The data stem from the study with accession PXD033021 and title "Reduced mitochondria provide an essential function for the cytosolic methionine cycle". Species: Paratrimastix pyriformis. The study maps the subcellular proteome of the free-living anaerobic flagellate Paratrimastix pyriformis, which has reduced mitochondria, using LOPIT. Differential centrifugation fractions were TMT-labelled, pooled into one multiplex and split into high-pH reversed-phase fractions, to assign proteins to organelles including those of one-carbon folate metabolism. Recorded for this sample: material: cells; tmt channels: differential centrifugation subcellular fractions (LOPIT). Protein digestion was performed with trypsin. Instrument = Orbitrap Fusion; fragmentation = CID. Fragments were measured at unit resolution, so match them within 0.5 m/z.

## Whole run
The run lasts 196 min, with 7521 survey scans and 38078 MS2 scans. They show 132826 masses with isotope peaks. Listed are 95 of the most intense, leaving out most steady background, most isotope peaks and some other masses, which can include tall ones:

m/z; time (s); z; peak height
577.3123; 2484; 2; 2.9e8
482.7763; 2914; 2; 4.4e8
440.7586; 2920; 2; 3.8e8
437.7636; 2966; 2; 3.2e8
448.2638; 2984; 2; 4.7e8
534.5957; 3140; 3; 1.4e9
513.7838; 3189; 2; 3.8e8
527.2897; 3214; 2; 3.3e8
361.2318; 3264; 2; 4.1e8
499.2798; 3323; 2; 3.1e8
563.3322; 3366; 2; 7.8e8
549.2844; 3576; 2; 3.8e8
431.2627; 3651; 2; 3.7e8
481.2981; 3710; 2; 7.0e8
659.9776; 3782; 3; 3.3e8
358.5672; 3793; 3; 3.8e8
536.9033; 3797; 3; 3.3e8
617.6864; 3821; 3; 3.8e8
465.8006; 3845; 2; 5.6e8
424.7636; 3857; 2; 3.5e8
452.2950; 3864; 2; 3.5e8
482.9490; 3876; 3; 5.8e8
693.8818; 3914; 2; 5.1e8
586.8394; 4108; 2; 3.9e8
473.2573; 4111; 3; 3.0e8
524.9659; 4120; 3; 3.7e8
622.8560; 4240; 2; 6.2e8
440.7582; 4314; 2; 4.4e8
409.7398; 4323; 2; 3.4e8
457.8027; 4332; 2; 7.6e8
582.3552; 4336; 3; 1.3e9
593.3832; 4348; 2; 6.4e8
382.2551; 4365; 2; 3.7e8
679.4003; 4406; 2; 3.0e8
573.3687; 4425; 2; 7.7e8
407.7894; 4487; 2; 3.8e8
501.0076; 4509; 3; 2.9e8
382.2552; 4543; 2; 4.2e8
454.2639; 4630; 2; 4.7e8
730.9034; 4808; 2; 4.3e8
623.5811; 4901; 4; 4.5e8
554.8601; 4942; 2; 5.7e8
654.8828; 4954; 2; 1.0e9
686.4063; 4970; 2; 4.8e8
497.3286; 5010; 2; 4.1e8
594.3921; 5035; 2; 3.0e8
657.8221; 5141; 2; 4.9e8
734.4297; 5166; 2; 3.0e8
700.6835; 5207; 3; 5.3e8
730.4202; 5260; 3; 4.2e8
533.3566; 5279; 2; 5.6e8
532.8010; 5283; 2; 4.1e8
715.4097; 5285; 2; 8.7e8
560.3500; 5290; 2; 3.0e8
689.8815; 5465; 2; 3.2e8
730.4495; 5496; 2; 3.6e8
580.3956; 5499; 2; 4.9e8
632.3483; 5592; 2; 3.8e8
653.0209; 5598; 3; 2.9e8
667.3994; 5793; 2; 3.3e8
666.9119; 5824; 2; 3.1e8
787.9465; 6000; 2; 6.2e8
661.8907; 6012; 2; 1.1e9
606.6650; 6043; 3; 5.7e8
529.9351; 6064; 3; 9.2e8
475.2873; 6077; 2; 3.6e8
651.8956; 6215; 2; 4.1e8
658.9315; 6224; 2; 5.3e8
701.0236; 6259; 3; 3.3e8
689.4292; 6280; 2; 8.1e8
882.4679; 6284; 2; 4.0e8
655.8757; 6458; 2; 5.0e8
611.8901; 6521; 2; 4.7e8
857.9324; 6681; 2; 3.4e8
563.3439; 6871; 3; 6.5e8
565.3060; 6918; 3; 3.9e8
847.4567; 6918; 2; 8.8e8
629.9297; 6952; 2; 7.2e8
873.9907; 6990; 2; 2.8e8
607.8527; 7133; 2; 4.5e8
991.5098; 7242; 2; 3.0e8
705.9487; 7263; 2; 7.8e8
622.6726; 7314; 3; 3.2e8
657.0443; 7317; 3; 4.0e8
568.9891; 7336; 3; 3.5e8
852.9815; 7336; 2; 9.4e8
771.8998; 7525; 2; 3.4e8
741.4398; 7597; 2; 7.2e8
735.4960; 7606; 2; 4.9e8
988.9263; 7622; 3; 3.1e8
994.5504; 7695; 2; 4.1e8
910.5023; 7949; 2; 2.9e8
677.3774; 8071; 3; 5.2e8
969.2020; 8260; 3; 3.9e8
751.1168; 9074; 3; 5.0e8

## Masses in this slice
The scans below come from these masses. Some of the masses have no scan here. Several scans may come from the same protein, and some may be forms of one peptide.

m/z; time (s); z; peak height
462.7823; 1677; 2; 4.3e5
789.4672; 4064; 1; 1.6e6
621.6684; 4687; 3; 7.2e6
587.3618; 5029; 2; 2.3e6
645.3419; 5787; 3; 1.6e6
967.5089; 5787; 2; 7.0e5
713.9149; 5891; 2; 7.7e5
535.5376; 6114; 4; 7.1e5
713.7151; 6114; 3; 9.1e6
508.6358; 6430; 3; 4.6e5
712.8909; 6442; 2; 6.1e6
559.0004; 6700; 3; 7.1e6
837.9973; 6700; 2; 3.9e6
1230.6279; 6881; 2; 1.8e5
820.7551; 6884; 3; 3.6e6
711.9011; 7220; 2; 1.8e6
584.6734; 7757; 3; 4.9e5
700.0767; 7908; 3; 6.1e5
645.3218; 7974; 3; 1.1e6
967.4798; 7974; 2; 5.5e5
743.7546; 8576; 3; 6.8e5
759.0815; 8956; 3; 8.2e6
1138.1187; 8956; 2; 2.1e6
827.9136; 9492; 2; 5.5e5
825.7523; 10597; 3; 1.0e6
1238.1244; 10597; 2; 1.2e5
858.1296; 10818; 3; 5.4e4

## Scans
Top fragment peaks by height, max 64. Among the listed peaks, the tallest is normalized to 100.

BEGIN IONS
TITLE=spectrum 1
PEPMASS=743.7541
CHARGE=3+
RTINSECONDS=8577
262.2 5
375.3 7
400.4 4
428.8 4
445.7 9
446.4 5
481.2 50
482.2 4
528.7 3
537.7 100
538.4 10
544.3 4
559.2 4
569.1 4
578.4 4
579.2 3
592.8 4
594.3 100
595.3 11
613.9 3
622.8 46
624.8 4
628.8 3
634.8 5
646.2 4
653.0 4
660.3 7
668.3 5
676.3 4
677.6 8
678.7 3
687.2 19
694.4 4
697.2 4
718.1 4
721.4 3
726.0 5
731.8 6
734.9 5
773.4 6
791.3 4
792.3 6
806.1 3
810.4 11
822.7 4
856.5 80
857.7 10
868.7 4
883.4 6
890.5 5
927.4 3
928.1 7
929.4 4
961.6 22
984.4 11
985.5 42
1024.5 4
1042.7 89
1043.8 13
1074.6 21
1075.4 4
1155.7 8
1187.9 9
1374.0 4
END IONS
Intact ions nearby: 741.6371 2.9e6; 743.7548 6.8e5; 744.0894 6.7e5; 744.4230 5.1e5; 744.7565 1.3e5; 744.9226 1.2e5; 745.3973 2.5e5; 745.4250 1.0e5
Top candidate: (tmt)-MAQNMRLLWLTEHK(tmt)
Certainty: 65%
Alternative assignments: none
Explained peaks: 594.3 = b8^2, 537.7 = b7^2, 1042.7 = y6, 856.5 = y5, 481.2 = b6^2, 961.6 = b6, 1074.6 = b7, 687.2 = b9^2, 1043.8 = y6+i, 857.7 = y5+i, 1187.9 = b8, 1155.7 = y7, 578.4 = y7^2, 1075.4 = b7+i

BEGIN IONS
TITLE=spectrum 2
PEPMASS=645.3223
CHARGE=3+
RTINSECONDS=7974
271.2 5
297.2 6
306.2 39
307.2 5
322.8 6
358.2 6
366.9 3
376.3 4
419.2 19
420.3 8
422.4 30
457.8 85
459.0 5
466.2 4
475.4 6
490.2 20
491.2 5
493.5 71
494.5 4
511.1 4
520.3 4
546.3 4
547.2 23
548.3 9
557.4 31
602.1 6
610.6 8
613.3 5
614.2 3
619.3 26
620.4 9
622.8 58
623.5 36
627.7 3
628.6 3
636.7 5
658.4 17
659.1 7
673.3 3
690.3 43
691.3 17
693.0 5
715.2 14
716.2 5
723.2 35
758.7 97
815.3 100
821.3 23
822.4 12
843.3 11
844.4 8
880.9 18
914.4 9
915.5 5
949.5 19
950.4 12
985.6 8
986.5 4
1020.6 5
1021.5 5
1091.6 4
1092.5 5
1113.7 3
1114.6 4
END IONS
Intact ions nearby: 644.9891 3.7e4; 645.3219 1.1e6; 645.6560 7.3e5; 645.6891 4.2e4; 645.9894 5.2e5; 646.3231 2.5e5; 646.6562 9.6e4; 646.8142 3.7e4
Top candidate: (tmt)-GMEPAQAAQMAEALMR
Certainty: 99%
Alternative assignments: none
Explained peaks: 758.7 = y14^2 or b13^2, 457.8 = b7^2, 493.5 = b8^2, 622.8 = b10^2, 690.3 = y6, 306.2 = y2, 723.2 = b12^2, 557.4 = b9^2, 422.4 = b6^2, 619.3 = y5, 821.3 = y7, 547.2 = b3, 490.2 = y4, 419.2 = y3, 949.5 = y8, 880.9 = b15^2, 658.4 = b11^2, 691.3 = y6+i, 715.2 = b5, 950.4 = y8+i, 822.4 = y7+i, 843.3 = b6, 914.4 = b7, 620.4 = y5+i, 548.3 = b3+i, 985.6 = b8, 610.6 = y11^2, 475.4 = y8^2, 915.5 = b7+i, 1020.6 = y9, 491.2 = y4+i, 716.2 = b5+i, 986.5 = b8+i, 1091.6 = y10, 546.3 = y10^2, 673.3 = y6-NH3

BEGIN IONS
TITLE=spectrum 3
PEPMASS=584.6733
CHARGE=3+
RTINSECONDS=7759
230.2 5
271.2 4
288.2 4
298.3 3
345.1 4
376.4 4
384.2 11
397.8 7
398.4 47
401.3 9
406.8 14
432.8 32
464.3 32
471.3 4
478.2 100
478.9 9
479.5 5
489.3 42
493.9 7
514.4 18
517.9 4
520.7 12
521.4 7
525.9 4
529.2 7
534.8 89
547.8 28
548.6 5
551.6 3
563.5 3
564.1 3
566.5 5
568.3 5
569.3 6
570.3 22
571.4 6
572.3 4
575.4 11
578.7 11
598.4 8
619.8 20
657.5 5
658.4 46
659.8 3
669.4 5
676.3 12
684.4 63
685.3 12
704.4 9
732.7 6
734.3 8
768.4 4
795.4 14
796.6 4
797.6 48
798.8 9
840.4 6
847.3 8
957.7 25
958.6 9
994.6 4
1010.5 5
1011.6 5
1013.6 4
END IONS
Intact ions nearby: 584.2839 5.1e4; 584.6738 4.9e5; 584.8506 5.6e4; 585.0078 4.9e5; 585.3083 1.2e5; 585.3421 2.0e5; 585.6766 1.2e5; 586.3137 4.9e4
Top candidate: (tmt)-DLAEHC(cam)LVAILLR
Certainty: 99%
Alternative assignments: none
Explained peaks: 478.2 = b6^2, 534.8 = b7^2, 684.4 = y6, 797.6 = y7, 398.4 = b5^2, 658.4 = b4, 547.8 = y9^2, 957.7 = y8, 619.8 = b9^2, 514.4 = y4, 795.4 = b5, 685.3 = y6+i, 676.3 = b10^2, 575.4 = b8-H2O^2, 578.7 = p-H2O^3, 384.2 = y3-NH3, 401.3 = y3, 958.6 = y8+i, 704.4 = y12^2, 798.8 = y7+i, 479.5 = y8^2, 288.2 = y2, 271.2 = y2-NH3, 345.1 = b1

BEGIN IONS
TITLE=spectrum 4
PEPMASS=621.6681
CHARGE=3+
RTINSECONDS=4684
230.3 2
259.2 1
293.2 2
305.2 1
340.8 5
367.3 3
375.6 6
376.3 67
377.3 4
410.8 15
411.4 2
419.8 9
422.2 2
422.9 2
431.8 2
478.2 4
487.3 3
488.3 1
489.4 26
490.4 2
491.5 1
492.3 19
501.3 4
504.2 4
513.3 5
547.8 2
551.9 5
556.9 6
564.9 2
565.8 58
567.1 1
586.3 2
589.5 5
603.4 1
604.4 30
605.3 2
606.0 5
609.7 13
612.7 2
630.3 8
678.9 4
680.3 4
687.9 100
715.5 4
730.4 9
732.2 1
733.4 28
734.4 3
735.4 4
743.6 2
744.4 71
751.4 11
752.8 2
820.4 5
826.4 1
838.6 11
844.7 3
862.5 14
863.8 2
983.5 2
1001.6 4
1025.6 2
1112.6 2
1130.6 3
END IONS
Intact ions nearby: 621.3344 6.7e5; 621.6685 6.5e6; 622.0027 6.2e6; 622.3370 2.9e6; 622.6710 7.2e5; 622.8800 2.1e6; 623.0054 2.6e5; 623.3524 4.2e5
Top candidate: (tmt)-HLEAASYEEDLK(tmt)
Certainty: 99%
Alternative assignments: none
Explained peaks: 687.9 = b10^2, 744.4 = b11^2, 376.3 = y1, 565.8 = b8^2, 604.4 = y3, 733.4 = y4, 489.4 = y2, 492.3 = b7-H2O^2, 410.8 = b6-H2O^2, 862.5 = y5, 838.6 = b6, 751.4 = b5, 419.8 = b6^2, 630.3 = b9^2, 340.8 = b4^2, 820.4 = b6-H2O, 513.3 = y6^2, 377.3 = y1+i, 1001.6 = b7, 735.4 = b11-H2O^2, 501.3 = b7^2, 680.3 = b4, 715.5 = y4-H2O, 678.9 = b10-H2O^2, 1130.6 = b8, 367.3 = b1, 734.4 = y4+i, 1025.6 = y6, 586.3 = y3-H2O, 605.3 = y3+i, 547.8 = y7-H2O^2, 431.8 = y5^2, 490.4 = y2+i

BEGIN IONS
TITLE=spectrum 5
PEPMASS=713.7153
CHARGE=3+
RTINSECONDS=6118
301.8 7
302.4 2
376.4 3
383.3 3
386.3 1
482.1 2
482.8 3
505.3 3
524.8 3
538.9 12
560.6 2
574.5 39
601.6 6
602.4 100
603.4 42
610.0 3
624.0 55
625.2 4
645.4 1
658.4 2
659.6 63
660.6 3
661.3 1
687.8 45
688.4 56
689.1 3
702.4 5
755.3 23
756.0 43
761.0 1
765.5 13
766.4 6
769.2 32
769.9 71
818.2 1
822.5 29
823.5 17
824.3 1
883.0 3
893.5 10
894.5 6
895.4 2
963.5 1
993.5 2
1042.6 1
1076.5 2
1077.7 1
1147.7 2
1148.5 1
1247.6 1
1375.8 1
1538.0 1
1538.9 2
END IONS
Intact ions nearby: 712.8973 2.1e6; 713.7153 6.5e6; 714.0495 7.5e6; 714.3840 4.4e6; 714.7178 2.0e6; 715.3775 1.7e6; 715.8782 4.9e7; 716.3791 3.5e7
Top candidate: (tmt)-HGDYFNIAVAGYPEK(tmt)
Certainty: 99%
Alternative assignments: none
Explained peaks: 602.4 = y3, 659.6 = b10^2, 624.0 = b9^2, 687.8 = b11^2, 603.4 = y3+i, 574.5 = b8^2, 769.2 = b12^2, 822.5 = y5, 823.5 = y5+i, 765.5 = y4, 538.9 = b7^2, 893.5 = y6, 301.8 = y3^2, 766.4 = y4+i, 894.5 = y6+i, 702.4 = b4, 505.3 = y2, 383.3 = y4^2, 376.4 = y1, 963.5 = b6

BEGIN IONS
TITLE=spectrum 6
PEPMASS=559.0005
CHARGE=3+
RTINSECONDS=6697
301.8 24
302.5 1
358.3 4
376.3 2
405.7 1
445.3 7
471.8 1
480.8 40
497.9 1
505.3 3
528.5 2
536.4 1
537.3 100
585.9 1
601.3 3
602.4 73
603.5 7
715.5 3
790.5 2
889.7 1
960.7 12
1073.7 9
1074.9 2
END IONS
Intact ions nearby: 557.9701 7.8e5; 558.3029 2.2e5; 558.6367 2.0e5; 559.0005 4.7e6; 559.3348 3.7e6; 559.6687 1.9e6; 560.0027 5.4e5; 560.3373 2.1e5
Top candidate: (tmt)-MATLSGVAIPEK(tmt)
Certainty: 99%
Alternative assignments: none
Explained peaks: 537.3 = b9^2, 602.4 = y3, 480.8 = b8^2, 301.8 = y3^2, 960.7 = b8, 1073.7 = b9, 603.5 = y3+i, 445.3 = b7^2, 790.5 = b6, 376.3 = y1, 1074.9 = b9+i

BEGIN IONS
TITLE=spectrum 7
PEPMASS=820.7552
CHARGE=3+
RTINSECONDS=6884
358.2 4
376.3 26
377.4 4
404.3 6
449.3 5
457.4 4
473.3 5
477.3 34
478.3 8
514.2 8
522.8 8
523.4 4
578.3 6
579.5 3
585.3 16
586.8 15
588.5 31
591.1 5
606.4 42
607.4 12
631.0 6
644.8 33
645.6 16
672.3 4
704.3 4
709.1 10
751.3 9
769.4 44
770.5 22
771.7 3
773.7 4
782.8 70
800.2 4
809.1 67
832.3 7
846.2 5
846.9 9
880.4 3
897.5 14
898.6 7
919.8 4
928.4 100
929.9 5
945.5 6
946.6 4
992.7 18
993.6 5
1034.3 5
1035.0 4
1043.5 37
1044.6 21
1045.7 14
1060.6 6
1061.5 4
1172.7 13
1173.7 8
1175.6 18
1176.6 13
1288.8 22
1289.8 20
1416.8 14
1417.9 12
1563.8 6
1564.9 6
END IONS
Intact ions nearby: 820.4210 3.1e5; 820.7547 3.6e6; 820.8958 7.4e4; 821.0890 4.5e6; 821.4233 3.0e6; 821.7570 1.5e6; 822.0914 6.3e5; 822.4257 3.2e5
Top candidate: (tmt)-QVQSC(cam)LDDIQFQYETK(tmt)
Certainty: 99%
Alternative assignments: none
Explained peaks: 928.4 = b13^2, 782.8 = b11^2, 769.4 = y4, 606.4 = y3, 1043.5 = b15^2 or b7-NH3, 477.3 = y2, 644.8 = b9^2, 588.5 = b8^2, 376.3 = y1, 1288.8 = b9, 770.5 = y4+i, 1289.8 = b9+i, 992.7 = b14^2, 1175.6 = b8, 585.3 = b3, 586.8 = y7^2, 897.5 = y5, 1416.8 = b10, 1172.7 = y7, 1176.6 = b8+i, 607.4 = y3+i, 1417.9 = b10+i, 709.1 = b10^2, 478.3 = y2+i, 522.8 = y6^2, 1173.7 = y7+i, 898.6 = y5+i, 832.3 = b5, 945.5 = b6, 1564.9 = b11+i, 1060.6 = b7, 1563.8 = b11, 449.3 = y5^2, 946.6 = b6+i, 377.4 = y1+i, 457.4 = b2, 1061.5 = b7+i, 358.2 = b1, 672.3 = b4, 579.5 = b8-H2O^2

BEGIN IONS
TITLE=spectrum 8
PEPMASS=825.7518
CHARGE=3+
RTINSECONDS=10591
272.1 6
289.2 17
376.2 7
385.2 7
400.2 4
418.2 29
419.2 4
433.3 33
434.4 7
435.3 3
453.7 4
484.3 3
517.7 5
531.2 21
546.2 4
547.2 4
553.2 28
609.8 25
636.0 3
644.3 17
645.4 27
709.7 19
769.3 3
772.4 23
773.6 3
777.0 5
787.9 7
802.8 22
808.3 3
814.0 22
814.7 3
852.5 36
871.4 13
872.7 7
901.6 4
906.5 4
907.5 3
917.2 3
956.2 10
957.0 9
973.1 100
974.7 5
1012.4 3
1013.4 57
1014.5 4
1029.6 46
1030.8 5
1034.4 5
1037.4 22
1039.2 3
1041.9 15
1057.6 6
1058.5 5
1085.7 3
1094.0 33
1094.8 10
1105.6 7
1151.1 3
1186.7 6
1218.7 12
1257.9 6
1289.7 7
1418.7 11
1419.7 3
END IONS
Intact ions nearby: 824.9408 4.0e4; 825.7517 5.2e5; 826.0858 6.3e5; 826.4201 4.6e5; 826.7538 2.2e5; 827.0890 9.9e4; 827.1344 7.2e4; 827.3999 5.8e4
Top candidate: (tmt)-GEMTEEQALAEWVQILEGGR
Certainty: 99%
Alternative assignments: none
Explained peaks: 973.1 = b15^2, 1029.6 = b16^2, 852.5 = b13^2, 1094.0 = b17^2, 418.2 = y4, 553.2 = b8^2, 645.4 = b10^2, 609.8 = b9^2, 772.4 = y7, 802.8 = b12^2, 531.2 = y5, 709.7 = b11^2, 289.2 = y3, 644.3 = y6, 871.4 = y8, 1218.7 = b9, 1418.7 = b11, 1105.6 = b8, 1289.7 = b10, 1057.6 = y9, 272.1 = y3-NH3, 1186.7 = y10, 1058.5 = y9+i, 1034.4 = b7, 906.5 = b6, 547.2 = b3, 400.2 = y4-H2O, 419.2 = y4+i, 773.6 = y7+i, 1419.7 = b11+i, 1151.1 = b19^2

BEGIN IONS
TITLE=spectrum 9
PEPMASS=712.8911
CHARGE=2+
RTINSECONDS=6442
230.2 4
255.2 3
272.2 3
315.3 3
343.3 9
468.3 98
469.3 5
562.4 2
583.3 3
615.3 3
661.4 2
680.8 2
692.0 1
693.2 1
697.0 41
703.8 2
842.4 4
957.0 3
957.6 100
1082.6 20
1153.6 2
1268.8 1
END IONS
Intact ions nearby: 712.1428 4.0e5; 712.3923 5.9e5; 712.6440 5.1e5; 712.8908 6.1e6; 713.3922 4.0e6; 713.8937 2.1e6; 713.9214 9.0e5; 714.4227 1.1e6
Top candidate: (tmt)-LPWSEDPVPR
Certainty: 90%
Alternative assignments: none
Explained peaks: 957.6 = b6, 468.3 = y4, 1082.6 = y9, 343.3 = b1, 469.3 = y4+i, 842.4 = b5, 255.2 = y2-NH3, 315.3 = a1, 272.2 = y2, 583.3 = y5, 1153.6 = b8

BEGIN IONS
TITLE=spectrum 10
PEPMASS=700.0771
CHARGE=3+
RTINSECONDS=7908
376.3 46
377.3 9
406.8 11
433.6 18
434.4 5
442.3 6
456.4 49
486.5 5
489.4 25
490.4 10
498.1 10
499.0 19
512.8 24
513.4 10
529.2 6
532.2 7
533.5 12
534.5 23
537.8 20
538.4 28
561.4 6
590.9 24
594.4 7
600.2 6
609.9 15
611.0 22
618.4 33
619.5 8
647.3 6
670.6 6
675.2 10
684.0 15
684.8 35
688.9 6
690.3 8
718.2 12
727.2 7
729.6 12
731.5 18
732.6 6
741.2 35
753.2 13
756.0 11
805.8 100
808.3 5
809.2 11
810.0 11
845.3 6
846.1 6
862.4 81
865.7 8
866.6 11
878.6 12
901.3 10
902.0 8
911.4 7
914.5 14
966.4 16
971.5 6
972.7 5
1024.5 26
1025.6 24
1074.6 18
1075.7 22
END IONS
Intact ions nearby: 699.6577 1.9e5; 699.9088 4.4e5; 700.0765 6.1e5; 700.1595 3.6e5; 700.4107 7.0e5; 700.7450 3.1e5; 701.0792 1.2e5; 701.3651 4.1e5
Top candidate: (tmt)-HMAENVLPVFIELK(tmt)
Certainty: 99%
Alternative assignments: none
Explained peaks: 805.8 = b12^2, 862.4 = b13^2, 456.4 = b6^2, 376.3 = y1, 741.2 = b11^2, 684.8 = b10^2, 618.4 = y3, 1024.5 = b7, 489.4 = y2, 512.8 = b7^2, 611.0 = b9^2, 537.8 = y7^2, 1074.6 = y7, 731.5 = y4, 878.6 = y5, 866.6 = y13^2, 406.8 = b5^2, 490.4 = y2+i, 377.3 = y1+i, 619.5 = y3+i, 594.4 = y8^2, 911.4 = b6, 732.6 = y4+i, 561.4 = b8^2

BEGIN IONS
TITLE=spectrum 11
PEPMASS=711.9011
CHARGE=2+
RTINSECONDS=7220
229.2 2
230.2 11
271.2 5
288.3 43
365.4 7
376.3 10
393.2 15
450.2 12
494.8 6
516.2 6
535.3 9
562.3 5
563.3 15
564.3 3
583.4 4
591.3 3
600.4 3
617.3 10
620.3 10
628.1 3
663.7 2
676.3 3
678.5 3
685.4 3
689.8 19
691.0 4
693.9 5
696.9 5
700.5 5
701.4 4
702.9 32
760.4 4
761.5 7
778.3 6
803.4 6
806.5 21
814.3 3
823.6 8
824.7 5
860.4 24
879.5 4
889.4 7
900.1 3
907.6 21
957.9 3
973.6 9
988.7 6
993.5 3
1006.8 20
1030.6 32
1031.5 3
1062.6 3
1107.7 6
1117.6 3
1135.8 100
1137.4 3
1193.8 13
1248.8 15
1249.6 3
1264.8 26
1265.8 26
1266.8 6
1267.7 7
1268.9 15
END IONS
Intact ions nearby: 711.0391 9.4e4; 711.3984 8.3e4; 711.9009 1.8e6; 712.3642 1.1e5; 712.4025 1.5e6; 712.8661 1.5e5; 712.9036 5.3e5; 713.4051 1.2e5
Top candidate: (tmt)-YGLGWTVELR
Certainty: 99%
Alternative assignments: none
Explained peaks: 1135.8 = b8, 288.3 = y2, 702.9 = p-H2O^2, 1030.6 = y9, 860.4 = y7, 806.5 = b5, 907.6 = b6, 1006.8 = b7, 563.3 = b3, 1248.8 = b9, 393.2 = b1, 450.2 = b2, 617.3 = y5, 620.3 = b4, 973.6 = y8, 535.3 = a3, 889.4 = b6-H2O, 365.4 = a1, 1107.7 = a8, 803.4 = y6, 516.2 = y4, 271.2 = y2-NH3, 879.5 = a6, 600.4 = y5-NH3, 564.3 = b3+i, 1031.5 = y9+i, 1117.6 = b8-H2O, 1249.6 = b9+i

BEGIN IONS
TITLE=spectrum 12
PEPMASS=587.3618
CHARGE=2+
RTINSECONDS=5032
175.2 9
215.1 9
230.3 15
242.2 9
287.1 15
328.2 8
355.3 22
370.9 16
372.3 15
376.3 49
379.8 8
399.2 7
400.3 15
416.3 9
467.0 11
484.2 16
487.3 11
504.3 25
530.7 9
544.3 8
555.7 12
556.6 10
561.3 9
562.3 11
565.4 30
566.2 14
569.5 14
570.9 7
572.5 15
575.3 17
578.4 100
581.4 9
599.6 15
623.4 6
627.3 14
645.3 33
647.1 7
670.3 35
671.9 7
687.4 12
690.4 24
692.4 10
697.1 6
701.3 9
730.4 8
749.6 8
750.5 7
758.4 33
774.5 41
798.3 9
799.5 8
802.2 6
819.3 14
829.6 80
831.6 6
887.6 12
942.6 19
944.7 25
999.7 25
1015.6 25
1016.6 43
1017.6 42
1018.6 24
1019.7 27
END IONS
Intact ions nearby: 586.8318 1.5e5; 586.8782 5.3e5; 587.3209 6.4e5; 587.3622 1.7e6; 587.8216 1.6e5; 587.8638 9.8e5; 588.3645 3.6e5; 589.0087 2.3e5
Top candidate: (tmt)-GLSGTIAIGR
Certainty: 99%
Alternative assignments: none
Explained peaks: 578.4 = p-H2O^2, 829.6 = b7, 774.5 = y8, 645.3 = b5, 758.4 = b6, 999.7 = b9, 942.6 = b8, 372.3 = a2, 400.3 = b2, 287.1 = b1, 627.3 = b5-H2O, 687.4 = y7, 887.6 = y9, 487.3 = b3, 175.2 = y1, 215.1 = y2-NH3, 416.3 = y4, 328.2 = y3-NH3, 544.3 = b4, 399.2 = y4-NH3

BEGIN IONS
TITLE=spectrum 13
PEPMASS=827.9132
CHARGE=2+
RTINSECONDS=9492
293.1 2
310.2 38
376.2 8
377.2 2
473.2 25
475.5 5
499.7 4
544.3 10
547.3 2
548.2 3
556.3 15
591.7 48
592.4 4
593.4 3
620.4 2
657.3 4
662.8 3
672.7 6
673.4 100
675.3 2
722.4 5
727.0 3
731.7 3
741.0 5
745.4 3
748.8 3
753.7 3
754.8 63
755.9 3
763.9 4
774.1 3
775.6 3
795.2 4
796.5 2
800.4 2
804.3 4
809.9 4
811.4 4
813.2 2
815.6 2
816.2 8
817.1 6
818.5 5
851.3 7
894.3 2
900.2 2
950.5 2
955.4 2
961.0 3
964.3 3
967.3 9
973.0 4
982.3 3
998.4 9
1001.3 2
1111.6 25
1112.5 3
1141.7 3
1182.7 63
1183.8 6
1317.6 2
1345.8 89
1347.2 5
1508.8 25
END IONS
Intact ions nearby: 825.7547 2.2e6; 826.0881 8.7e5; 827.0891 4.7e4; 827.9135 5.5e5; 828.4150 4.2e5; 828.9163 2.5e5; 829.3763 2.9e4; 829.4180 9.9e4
Top candidate: (tmt)-ISYEEFLAYYQ
Certainty: 99%
Alternative assignments: none
Explained peaks: 1345.8 = b9, 1182.7 = b8, 310.2 = y2, 473.2 = y3, 1508.8 = b10, 1111.6 = b7, 544.3 = y4, 998.4 = b6, 1183.8 = b8+i, 722.4 = b4, 657.3 = y5, 1112.5 = b7+i, 293.1 = y2-NH3

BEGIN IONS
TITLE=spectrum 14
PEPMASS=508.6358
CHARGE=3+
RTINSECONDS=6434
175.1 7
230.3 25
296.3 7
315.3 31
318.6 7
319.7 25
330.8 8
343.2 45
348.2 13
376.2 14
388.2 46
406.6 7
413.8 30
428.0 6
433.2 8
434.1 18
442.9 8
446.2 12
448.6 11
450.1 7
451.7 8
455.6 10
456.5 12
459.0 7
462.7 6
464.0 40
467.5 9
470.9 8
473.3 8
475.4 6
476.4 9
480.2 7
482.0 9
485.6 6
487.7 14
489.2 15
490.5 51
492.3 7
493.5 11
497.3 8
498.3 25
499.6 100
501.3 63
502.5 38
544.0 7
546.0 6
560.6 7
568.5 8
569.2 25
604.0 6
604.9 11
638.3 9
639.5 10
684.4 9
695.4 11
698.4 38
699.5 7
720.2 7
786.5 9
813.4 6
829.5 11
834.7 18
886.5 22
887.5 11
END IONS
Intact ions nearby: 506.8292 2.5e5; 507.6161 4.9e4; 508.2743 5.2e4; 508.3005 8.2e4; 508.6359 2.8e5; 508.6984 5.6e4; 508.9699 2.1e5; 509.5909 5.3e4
Top candidate: (tmt)-LLIEMGHLAAAR
Certainty: 99%
Alternative assignments: none
Explained peaks: 501.3 = y5, 388.2 = y4, 343.2 = b1, 698.4 = b4, 315.3 = a1, 413.8 = y8^2, 319.7 = y6^2, 886.5 = b6, 348.2 = y7^2, 456.5 = b2, 695.4 = y7, 829.5 = b5, 887.5 = b6+i, 638.3 = y6, 699.5 = b4+i, 175.1 = y1

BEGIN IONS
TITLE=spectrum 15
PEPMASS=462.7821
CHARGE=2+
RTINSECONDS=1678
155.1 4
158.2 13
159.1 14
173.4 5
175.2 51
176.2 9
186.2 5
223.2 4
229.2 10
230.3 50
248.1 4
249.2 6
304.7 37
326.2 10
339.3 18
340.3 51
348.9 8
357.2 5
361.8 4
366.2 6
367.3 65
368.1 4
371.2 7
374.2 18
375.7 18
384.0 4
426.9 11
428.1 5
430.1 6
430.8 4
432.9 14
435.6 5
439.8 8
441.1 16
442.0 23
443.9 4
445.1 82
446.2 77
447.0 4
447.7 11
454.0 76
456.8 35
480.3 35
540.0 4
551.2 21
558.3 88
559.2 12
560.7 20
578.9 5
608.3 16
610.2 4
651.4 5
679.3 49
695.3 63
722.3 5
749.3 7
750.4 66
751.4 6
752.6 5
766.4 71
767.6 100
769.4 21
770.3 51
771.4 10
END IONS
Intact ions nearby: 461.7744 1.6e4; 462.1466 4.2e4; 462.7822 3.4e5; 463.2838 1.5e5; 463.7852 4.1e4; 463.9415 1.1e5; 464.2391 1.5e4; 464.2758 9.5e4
Top candidate: (tmt)-HLAGAAR
Certainty: 85%
Alternative assignments: none
Explained peaks: 558.3 = y6, 445.1 = y5, 454.0 = p-H2O^2, 750.4 = b6, 367.3 = b1, 340.3 = b5^2, 175.2 = y1, 679.3 = b5, 304.7 = b4^2, 480.3 = b2, 551.2 = b3, 375.7 = b6^2, 374.2 = y4, 339.3 = a1, 608.3 = b4, 559.2 = y6+i, 751.4 = b6+i, 357.2 = y4-NH3, 223.2 = y5^2, 368.1 = b1+i

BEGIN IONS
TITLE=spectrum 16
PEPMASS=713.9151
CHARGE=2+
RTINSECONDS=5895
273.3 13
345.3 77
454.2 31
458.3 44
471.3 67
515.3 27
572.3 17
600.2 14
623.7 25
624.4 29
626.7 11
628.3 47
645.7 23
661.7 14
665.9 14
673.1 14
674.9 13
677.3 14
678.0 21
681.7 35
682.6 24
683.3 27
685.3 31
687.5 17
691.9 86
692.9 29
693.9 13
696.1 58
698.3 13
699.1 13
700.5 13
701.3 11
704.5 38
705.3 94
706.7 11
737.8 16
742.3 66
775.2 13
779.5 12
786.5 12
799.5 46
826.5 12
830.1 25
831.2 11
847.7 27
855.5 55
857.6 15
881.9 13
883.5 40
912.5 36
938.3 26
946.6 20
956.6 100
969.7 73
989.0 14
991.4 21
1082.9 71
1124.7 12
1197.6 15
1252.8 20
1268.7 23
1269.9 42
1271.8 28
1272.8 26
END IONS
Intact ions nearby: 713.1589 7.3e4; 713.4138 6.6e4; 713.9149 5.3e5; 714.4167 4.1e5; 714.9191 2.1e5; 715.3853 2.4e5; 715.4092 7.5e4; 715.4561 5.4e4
Top candidate: (tmt)-DLGINLTPAQR
Certainty: 99%
Alternative assignments: none
Explained peaks: 956.6 = b7, 705.3 = p-H2O^2, 345.3 = b1, 969.7 = y9, 471.3 = y4, 742.3 = b5, 855.5 = b6, 628.3 = b4, 799.5 = y7, 458.3 = b2, 912.5 = y8, 685.3 = y6, 454.2 = y4-NH3, 515.3 = b3, 1252.8 = b10, 572.3 = y5, 1124.7 = b9

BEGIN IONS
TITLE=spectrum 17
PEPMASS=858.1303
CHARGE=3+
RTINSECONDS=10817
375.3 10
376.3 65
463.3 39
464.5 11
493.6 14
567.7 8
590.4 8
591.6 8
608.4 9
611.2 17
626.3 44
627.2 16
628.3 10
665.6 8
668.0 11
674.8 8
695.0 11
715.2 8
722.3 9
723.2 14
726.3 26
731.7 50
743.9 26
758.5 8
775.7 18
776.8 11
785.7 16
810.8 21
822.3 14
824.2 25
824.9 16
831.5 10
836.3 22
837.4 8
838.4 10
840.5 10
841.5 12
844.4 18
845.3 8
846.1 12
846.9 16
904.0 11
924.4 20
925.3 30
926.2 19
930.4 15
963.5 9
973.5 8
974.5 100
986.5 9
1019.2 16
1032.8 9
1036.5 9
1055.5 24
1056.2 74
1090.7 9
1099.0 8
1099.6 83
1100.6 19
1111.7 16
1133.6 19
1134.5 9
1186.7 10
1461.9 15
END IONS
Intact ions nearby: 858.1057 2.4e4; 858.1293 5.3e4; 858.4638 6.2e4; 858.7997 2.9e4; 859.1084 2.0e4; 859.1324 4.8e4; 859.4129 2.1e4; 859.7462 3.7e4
Top candidate: (tmt)-ITQDADLFSQLWAEVYSK(tmt)
Certainty: 90%
Alternative assignments: none
Explained peaks: 376.3 = y1, 731.7 = b11^2, 626.3 = y3, 463.3 = y2, 1055.5 = b16^2, 924.4 = b14^2, 1133.6 = b8, 611.2 = b9^2, 1111.7 = y7, 627.2 = y3+i, 1461.9 = b11, 464.5 = y2+i, 1134.5 = b8+i, 608.4 = y3-H2O, 986.5 = b7, 1099.0 = b17^2, 674.8 = b10^2, 758.5 = b5

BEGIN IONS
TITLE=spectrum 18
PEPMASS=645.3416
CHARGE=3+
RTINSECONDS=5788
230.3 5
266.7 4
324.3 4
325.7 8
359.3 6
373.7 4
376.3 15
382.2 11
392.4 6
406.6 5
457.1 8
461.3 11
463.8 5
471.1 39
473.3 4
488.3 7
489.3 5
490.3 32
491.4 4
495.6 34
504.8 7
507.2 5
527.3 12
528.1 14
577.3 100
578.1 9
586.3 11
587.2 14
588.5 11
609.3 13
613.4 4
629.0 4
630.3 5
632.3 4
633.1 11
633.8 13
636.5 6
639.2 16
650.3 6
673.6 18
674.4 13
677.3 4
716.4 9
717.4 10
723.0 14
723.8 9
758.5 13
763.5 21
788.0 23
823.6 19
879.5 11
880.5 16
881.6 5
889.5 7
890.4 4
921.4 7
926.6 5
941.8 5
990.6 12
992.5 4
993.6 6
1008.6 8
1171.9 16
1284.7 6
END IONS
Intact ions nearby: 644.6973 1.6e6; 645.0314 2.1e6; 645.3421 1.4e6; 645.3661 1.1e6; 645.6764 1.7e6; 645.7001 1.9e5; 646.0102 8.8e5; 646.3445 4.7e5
Top candidate: (tmt)-GETLQYSYLC(cam)NK(tmt)
Certainty: 99%
Alternative assignments: none
Explained peaks: 577.3 = b8-H2O^2, 495.6 = b7-H2O^2, 490.3 = y2, 763.5 = y4, 376.3 = y1, 723.0 = b10^2, 633.8 = b9-H2O^2, 758.5 = b5, 990.6 = b7-H2O, 382.2 = y4^2, 586.3 = b8^2, 461.3 = b6^2, 1008.6 = b7, 325.7 = y3^2, 504.8 = b7^2, 921.4 = b6, 359.3 = y1-NH3, 650.3 = y3, 1284.7 = b9, 630.3 = b4, 463.8 = y5^2, 926.6 = y5, 507.2 = y6^2, 473.3 = y2-NH3, 491.4 = y2+i, 632.3 = y3-H2O

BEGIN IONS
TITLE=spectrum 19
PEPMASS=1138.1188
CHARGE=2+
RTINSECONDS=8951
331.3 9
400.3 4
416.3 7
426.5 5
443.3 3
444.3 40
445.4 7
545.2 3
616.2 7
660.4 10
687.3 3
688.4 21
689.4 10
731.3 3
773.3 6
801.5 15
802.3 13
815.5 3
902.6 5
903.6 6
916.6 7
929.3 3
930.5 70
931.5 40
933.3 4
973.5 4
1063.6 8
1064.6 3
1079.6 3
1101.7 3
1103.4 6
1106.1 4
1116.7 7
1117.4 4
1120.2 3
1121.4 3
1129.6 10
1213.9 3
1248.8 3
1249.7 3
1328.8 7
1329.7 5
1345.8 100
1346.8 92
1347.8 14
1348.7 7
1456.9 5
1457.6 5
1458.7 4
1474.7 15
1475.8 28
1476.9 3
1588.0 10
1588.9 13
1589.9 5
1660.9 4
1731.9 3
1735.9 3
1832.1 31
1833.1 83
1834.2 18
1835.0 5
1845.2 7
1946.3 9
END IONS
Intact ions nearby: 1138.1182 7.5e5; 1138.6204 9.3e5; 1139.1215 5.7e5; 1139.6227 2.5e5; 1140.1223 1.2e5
Top candidate: (tmt)-TLPFLEPGQTFQAALGEAR
Certainty: 99%
Alternative assignments: none
Explained peaks: 1345.8 = y13, 1346.8 = y13+i, 930.5 = b6, 931.5 = b6+i, 444.3 = b2, 1832.1 = y17, 688.4 = b4, 801.5 = b5, 1474.7 = y14, 1588.9 = b12, 1588.0 = y15, 660.4 = a4, 689.4 = b4+i, 331.3 = b1, 1063.6 = y10, 1328.8 = y13-NH3, 416.3 = a2, 916.6 = y17^2, 445.4 = b2+i, 1456.9 = y14-H2O, 902.6 = a6, 426.5 = b2-H2O, 1457.6 = y14-NH3, 1329.7 = y13-NH3+i, 1589.9 = b12+i, 1458.7 = y14-NH3+i, 545.2 = y5, 687.3 = y7, 1248.8 = y12, 815.5 = y8, 1064.6 = y10+i

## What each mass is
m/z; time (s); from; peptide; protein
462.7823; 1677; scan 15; (tmt)-HLAGAAR; ATP-binding cassette sub-family A member 1 (A0ABQ8UU58)
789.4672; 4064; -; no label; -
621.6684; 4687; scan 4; (tmt)-HLEAASYEEDLK(tmt); Methylenetetrahydrofolate reductase 1 (A0ABQ8UQQ9)
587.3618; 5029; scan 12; (tmt)-GLSGTIAIGR; Calcyphosin protein (A0ABQ8U7I7)
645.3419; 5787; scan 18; (tmt)-GETLQYSYLC(cam)NK(tmt); SET domain-containing protein (A0ABQ8UF85)
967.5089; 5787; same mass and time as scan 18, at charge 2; (tmt)-GETLQYSYLC(cam)NK(tmt); SET domain-containing protein (A0ABQ8UF85)
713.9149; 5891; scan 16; (tmt)-DLGINLTPAQR; Calcyphosin protein (A0ABQ8U7I7)
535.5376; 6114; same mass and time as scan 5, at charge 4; (tmt)-HGDYFNIAVAGYPEK(tmt); Methylenetetrahydrofolate reductase 1 (A0ABQ8UQQ9)
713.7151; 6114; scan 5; (tmt)-HGDYFNIAVAGYPEK(tmt); Methylenetetrahydrofolate reductase 1 (A0ABQ8UQQ9)
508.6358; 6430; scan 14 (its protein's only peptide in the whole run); (tmt)-LLIEMGHLAAAR; COPII coat assembly protein SEC16 (A0ABQ8UVQ8) (rests on one peptide)
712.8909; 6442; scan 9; (tmt)-LPWSEDPVPR; Methylenetetrahydrofolate reductase 1 (A0ABQ8UQQ9)
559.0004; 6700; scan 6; (tmt)-MATLSGVAIPEK(tmt); Methylenetetrahydrofolate reductase 1 (A0ABQ8UQQ9)
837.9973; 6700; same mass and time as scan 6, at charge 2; (tmt)-MATLSGVAIPEK(tmt); Methylenetetrahydrofolate reductase 1 (A0ABQ8UQQ9)
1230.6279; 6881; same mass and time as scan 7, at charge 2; (tmt)-QVQSC(cam)LDDIQFQYETK(tmt); SET domain-containing protein (A0ABQ8UF85)
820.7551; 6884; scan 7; (tmt)-QVQSC(cam)LDDIQFQYETK(tmt); SET domain-containing protein (A0ABQ8UF85)
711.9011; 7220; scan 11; (tmt)-YGLGWTVELR; ATP-binding cassette sub-family A member 1 (A0ABQ8UU58)
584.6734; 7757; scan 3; (tmt)-DLAEHC(cam)LVAILLR; Non-SMC condensin II complex subunit D3 L homeolog (A0ABQ8V0W3)
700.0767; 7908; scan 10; (tmt)-HMAENVLPVFIELK(tmt); Non-SMC condensin II complex subunit D3 L homeolog (A0ABQ8V0W3)
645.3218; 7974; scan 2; (tmt)-GMEPAQAAQMAEALMR; ATP-binding cassette sub-family A member 1 (A0ABQ8UU58)
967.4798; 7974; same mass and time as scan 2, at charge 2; (tmt)-GMEPAQAAQMAEALMR; ATP-binding cassette sub-family A member 1 (A0ABQ8UU58)
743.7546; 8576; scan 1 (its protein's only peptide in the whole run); (tmt)-MAQNMRLLWLTEHK(tmt) (uncertain); NADPH:quinone reductase (A0ABQ8UHB7), if the peptide is right (rests on one peptide)
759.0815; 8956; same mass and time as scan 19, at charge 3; (tmt)-TLPFLEPGQTFQAALGEAR; Methylenetetrahydrofolate reductase 1 (A0ABQ8UQQ9)
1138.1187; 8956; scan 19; (tmt)-TLPFLEPGQTFQAALGEAR; Methylenetetrahydrofolate reductase 1 (A0ABQ8UQQ9)
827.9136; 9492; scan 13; (tmt)-ISYEEFLAYYQ; Calcyphosin protein (A0ABQ8U7I7)
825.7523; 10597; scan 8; (tmt)-GEMTEEQALAEWVQILEGGR; Calcyphosin protein (A0ABQ8U7I7)
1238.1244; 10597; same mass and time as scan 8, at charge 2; (tmt)-GEMTEEQALAEWVQILEGGR; Calcyphosin protein (A0ABQ8U7I7)
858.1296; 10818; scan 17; (tmt)-ITQDADLFSQLWAEVYSK(tmt); ATP-binding cassette sub-family D member 4 (A0ABQ8USM1)

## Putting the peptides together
- Scans 2, 11 and 15: 3 peptides of ATP-binding cassette sub-family A member 1 (PAPYR_655, A0ABQ8UU58). These scans cover residues 558-573, 704-710 and 1689-1698 of its 1825 residues.
- Scans 3 and 10: 2 peptides of Non-SMC condensin II complex subunit D3 L homeolog (PAPYR_733, A0ABQ8V0W3). These scans cover residues 1526-1538 and 1718-1731 of its 2655 residues.
- Scans 4, 5, 6, 9 and 19: 5 peptides of Methylenetetrahydrofolate reductase 1 (PAPYR_5097, A0ABQ8UQQ9). These scans cover residues 143-169, 225-236, 303-321 and 380-389 of its 566 residues.
- Scans 7 and 18: 2 peptides of SET domain-containing protein (PAPYR_6478, A0ABQ8UF85). These scans cover residues 174-185 and 662-677 of its 681 residues.
- Scans 8, 12, 13 and 16: 4 peptides of Calcyphosin protein (PAPYR_9772, A0ABQ8U7I7). These scans cover residues 15-24, 48-58, 130-149 and 156-166 of its 189 residues.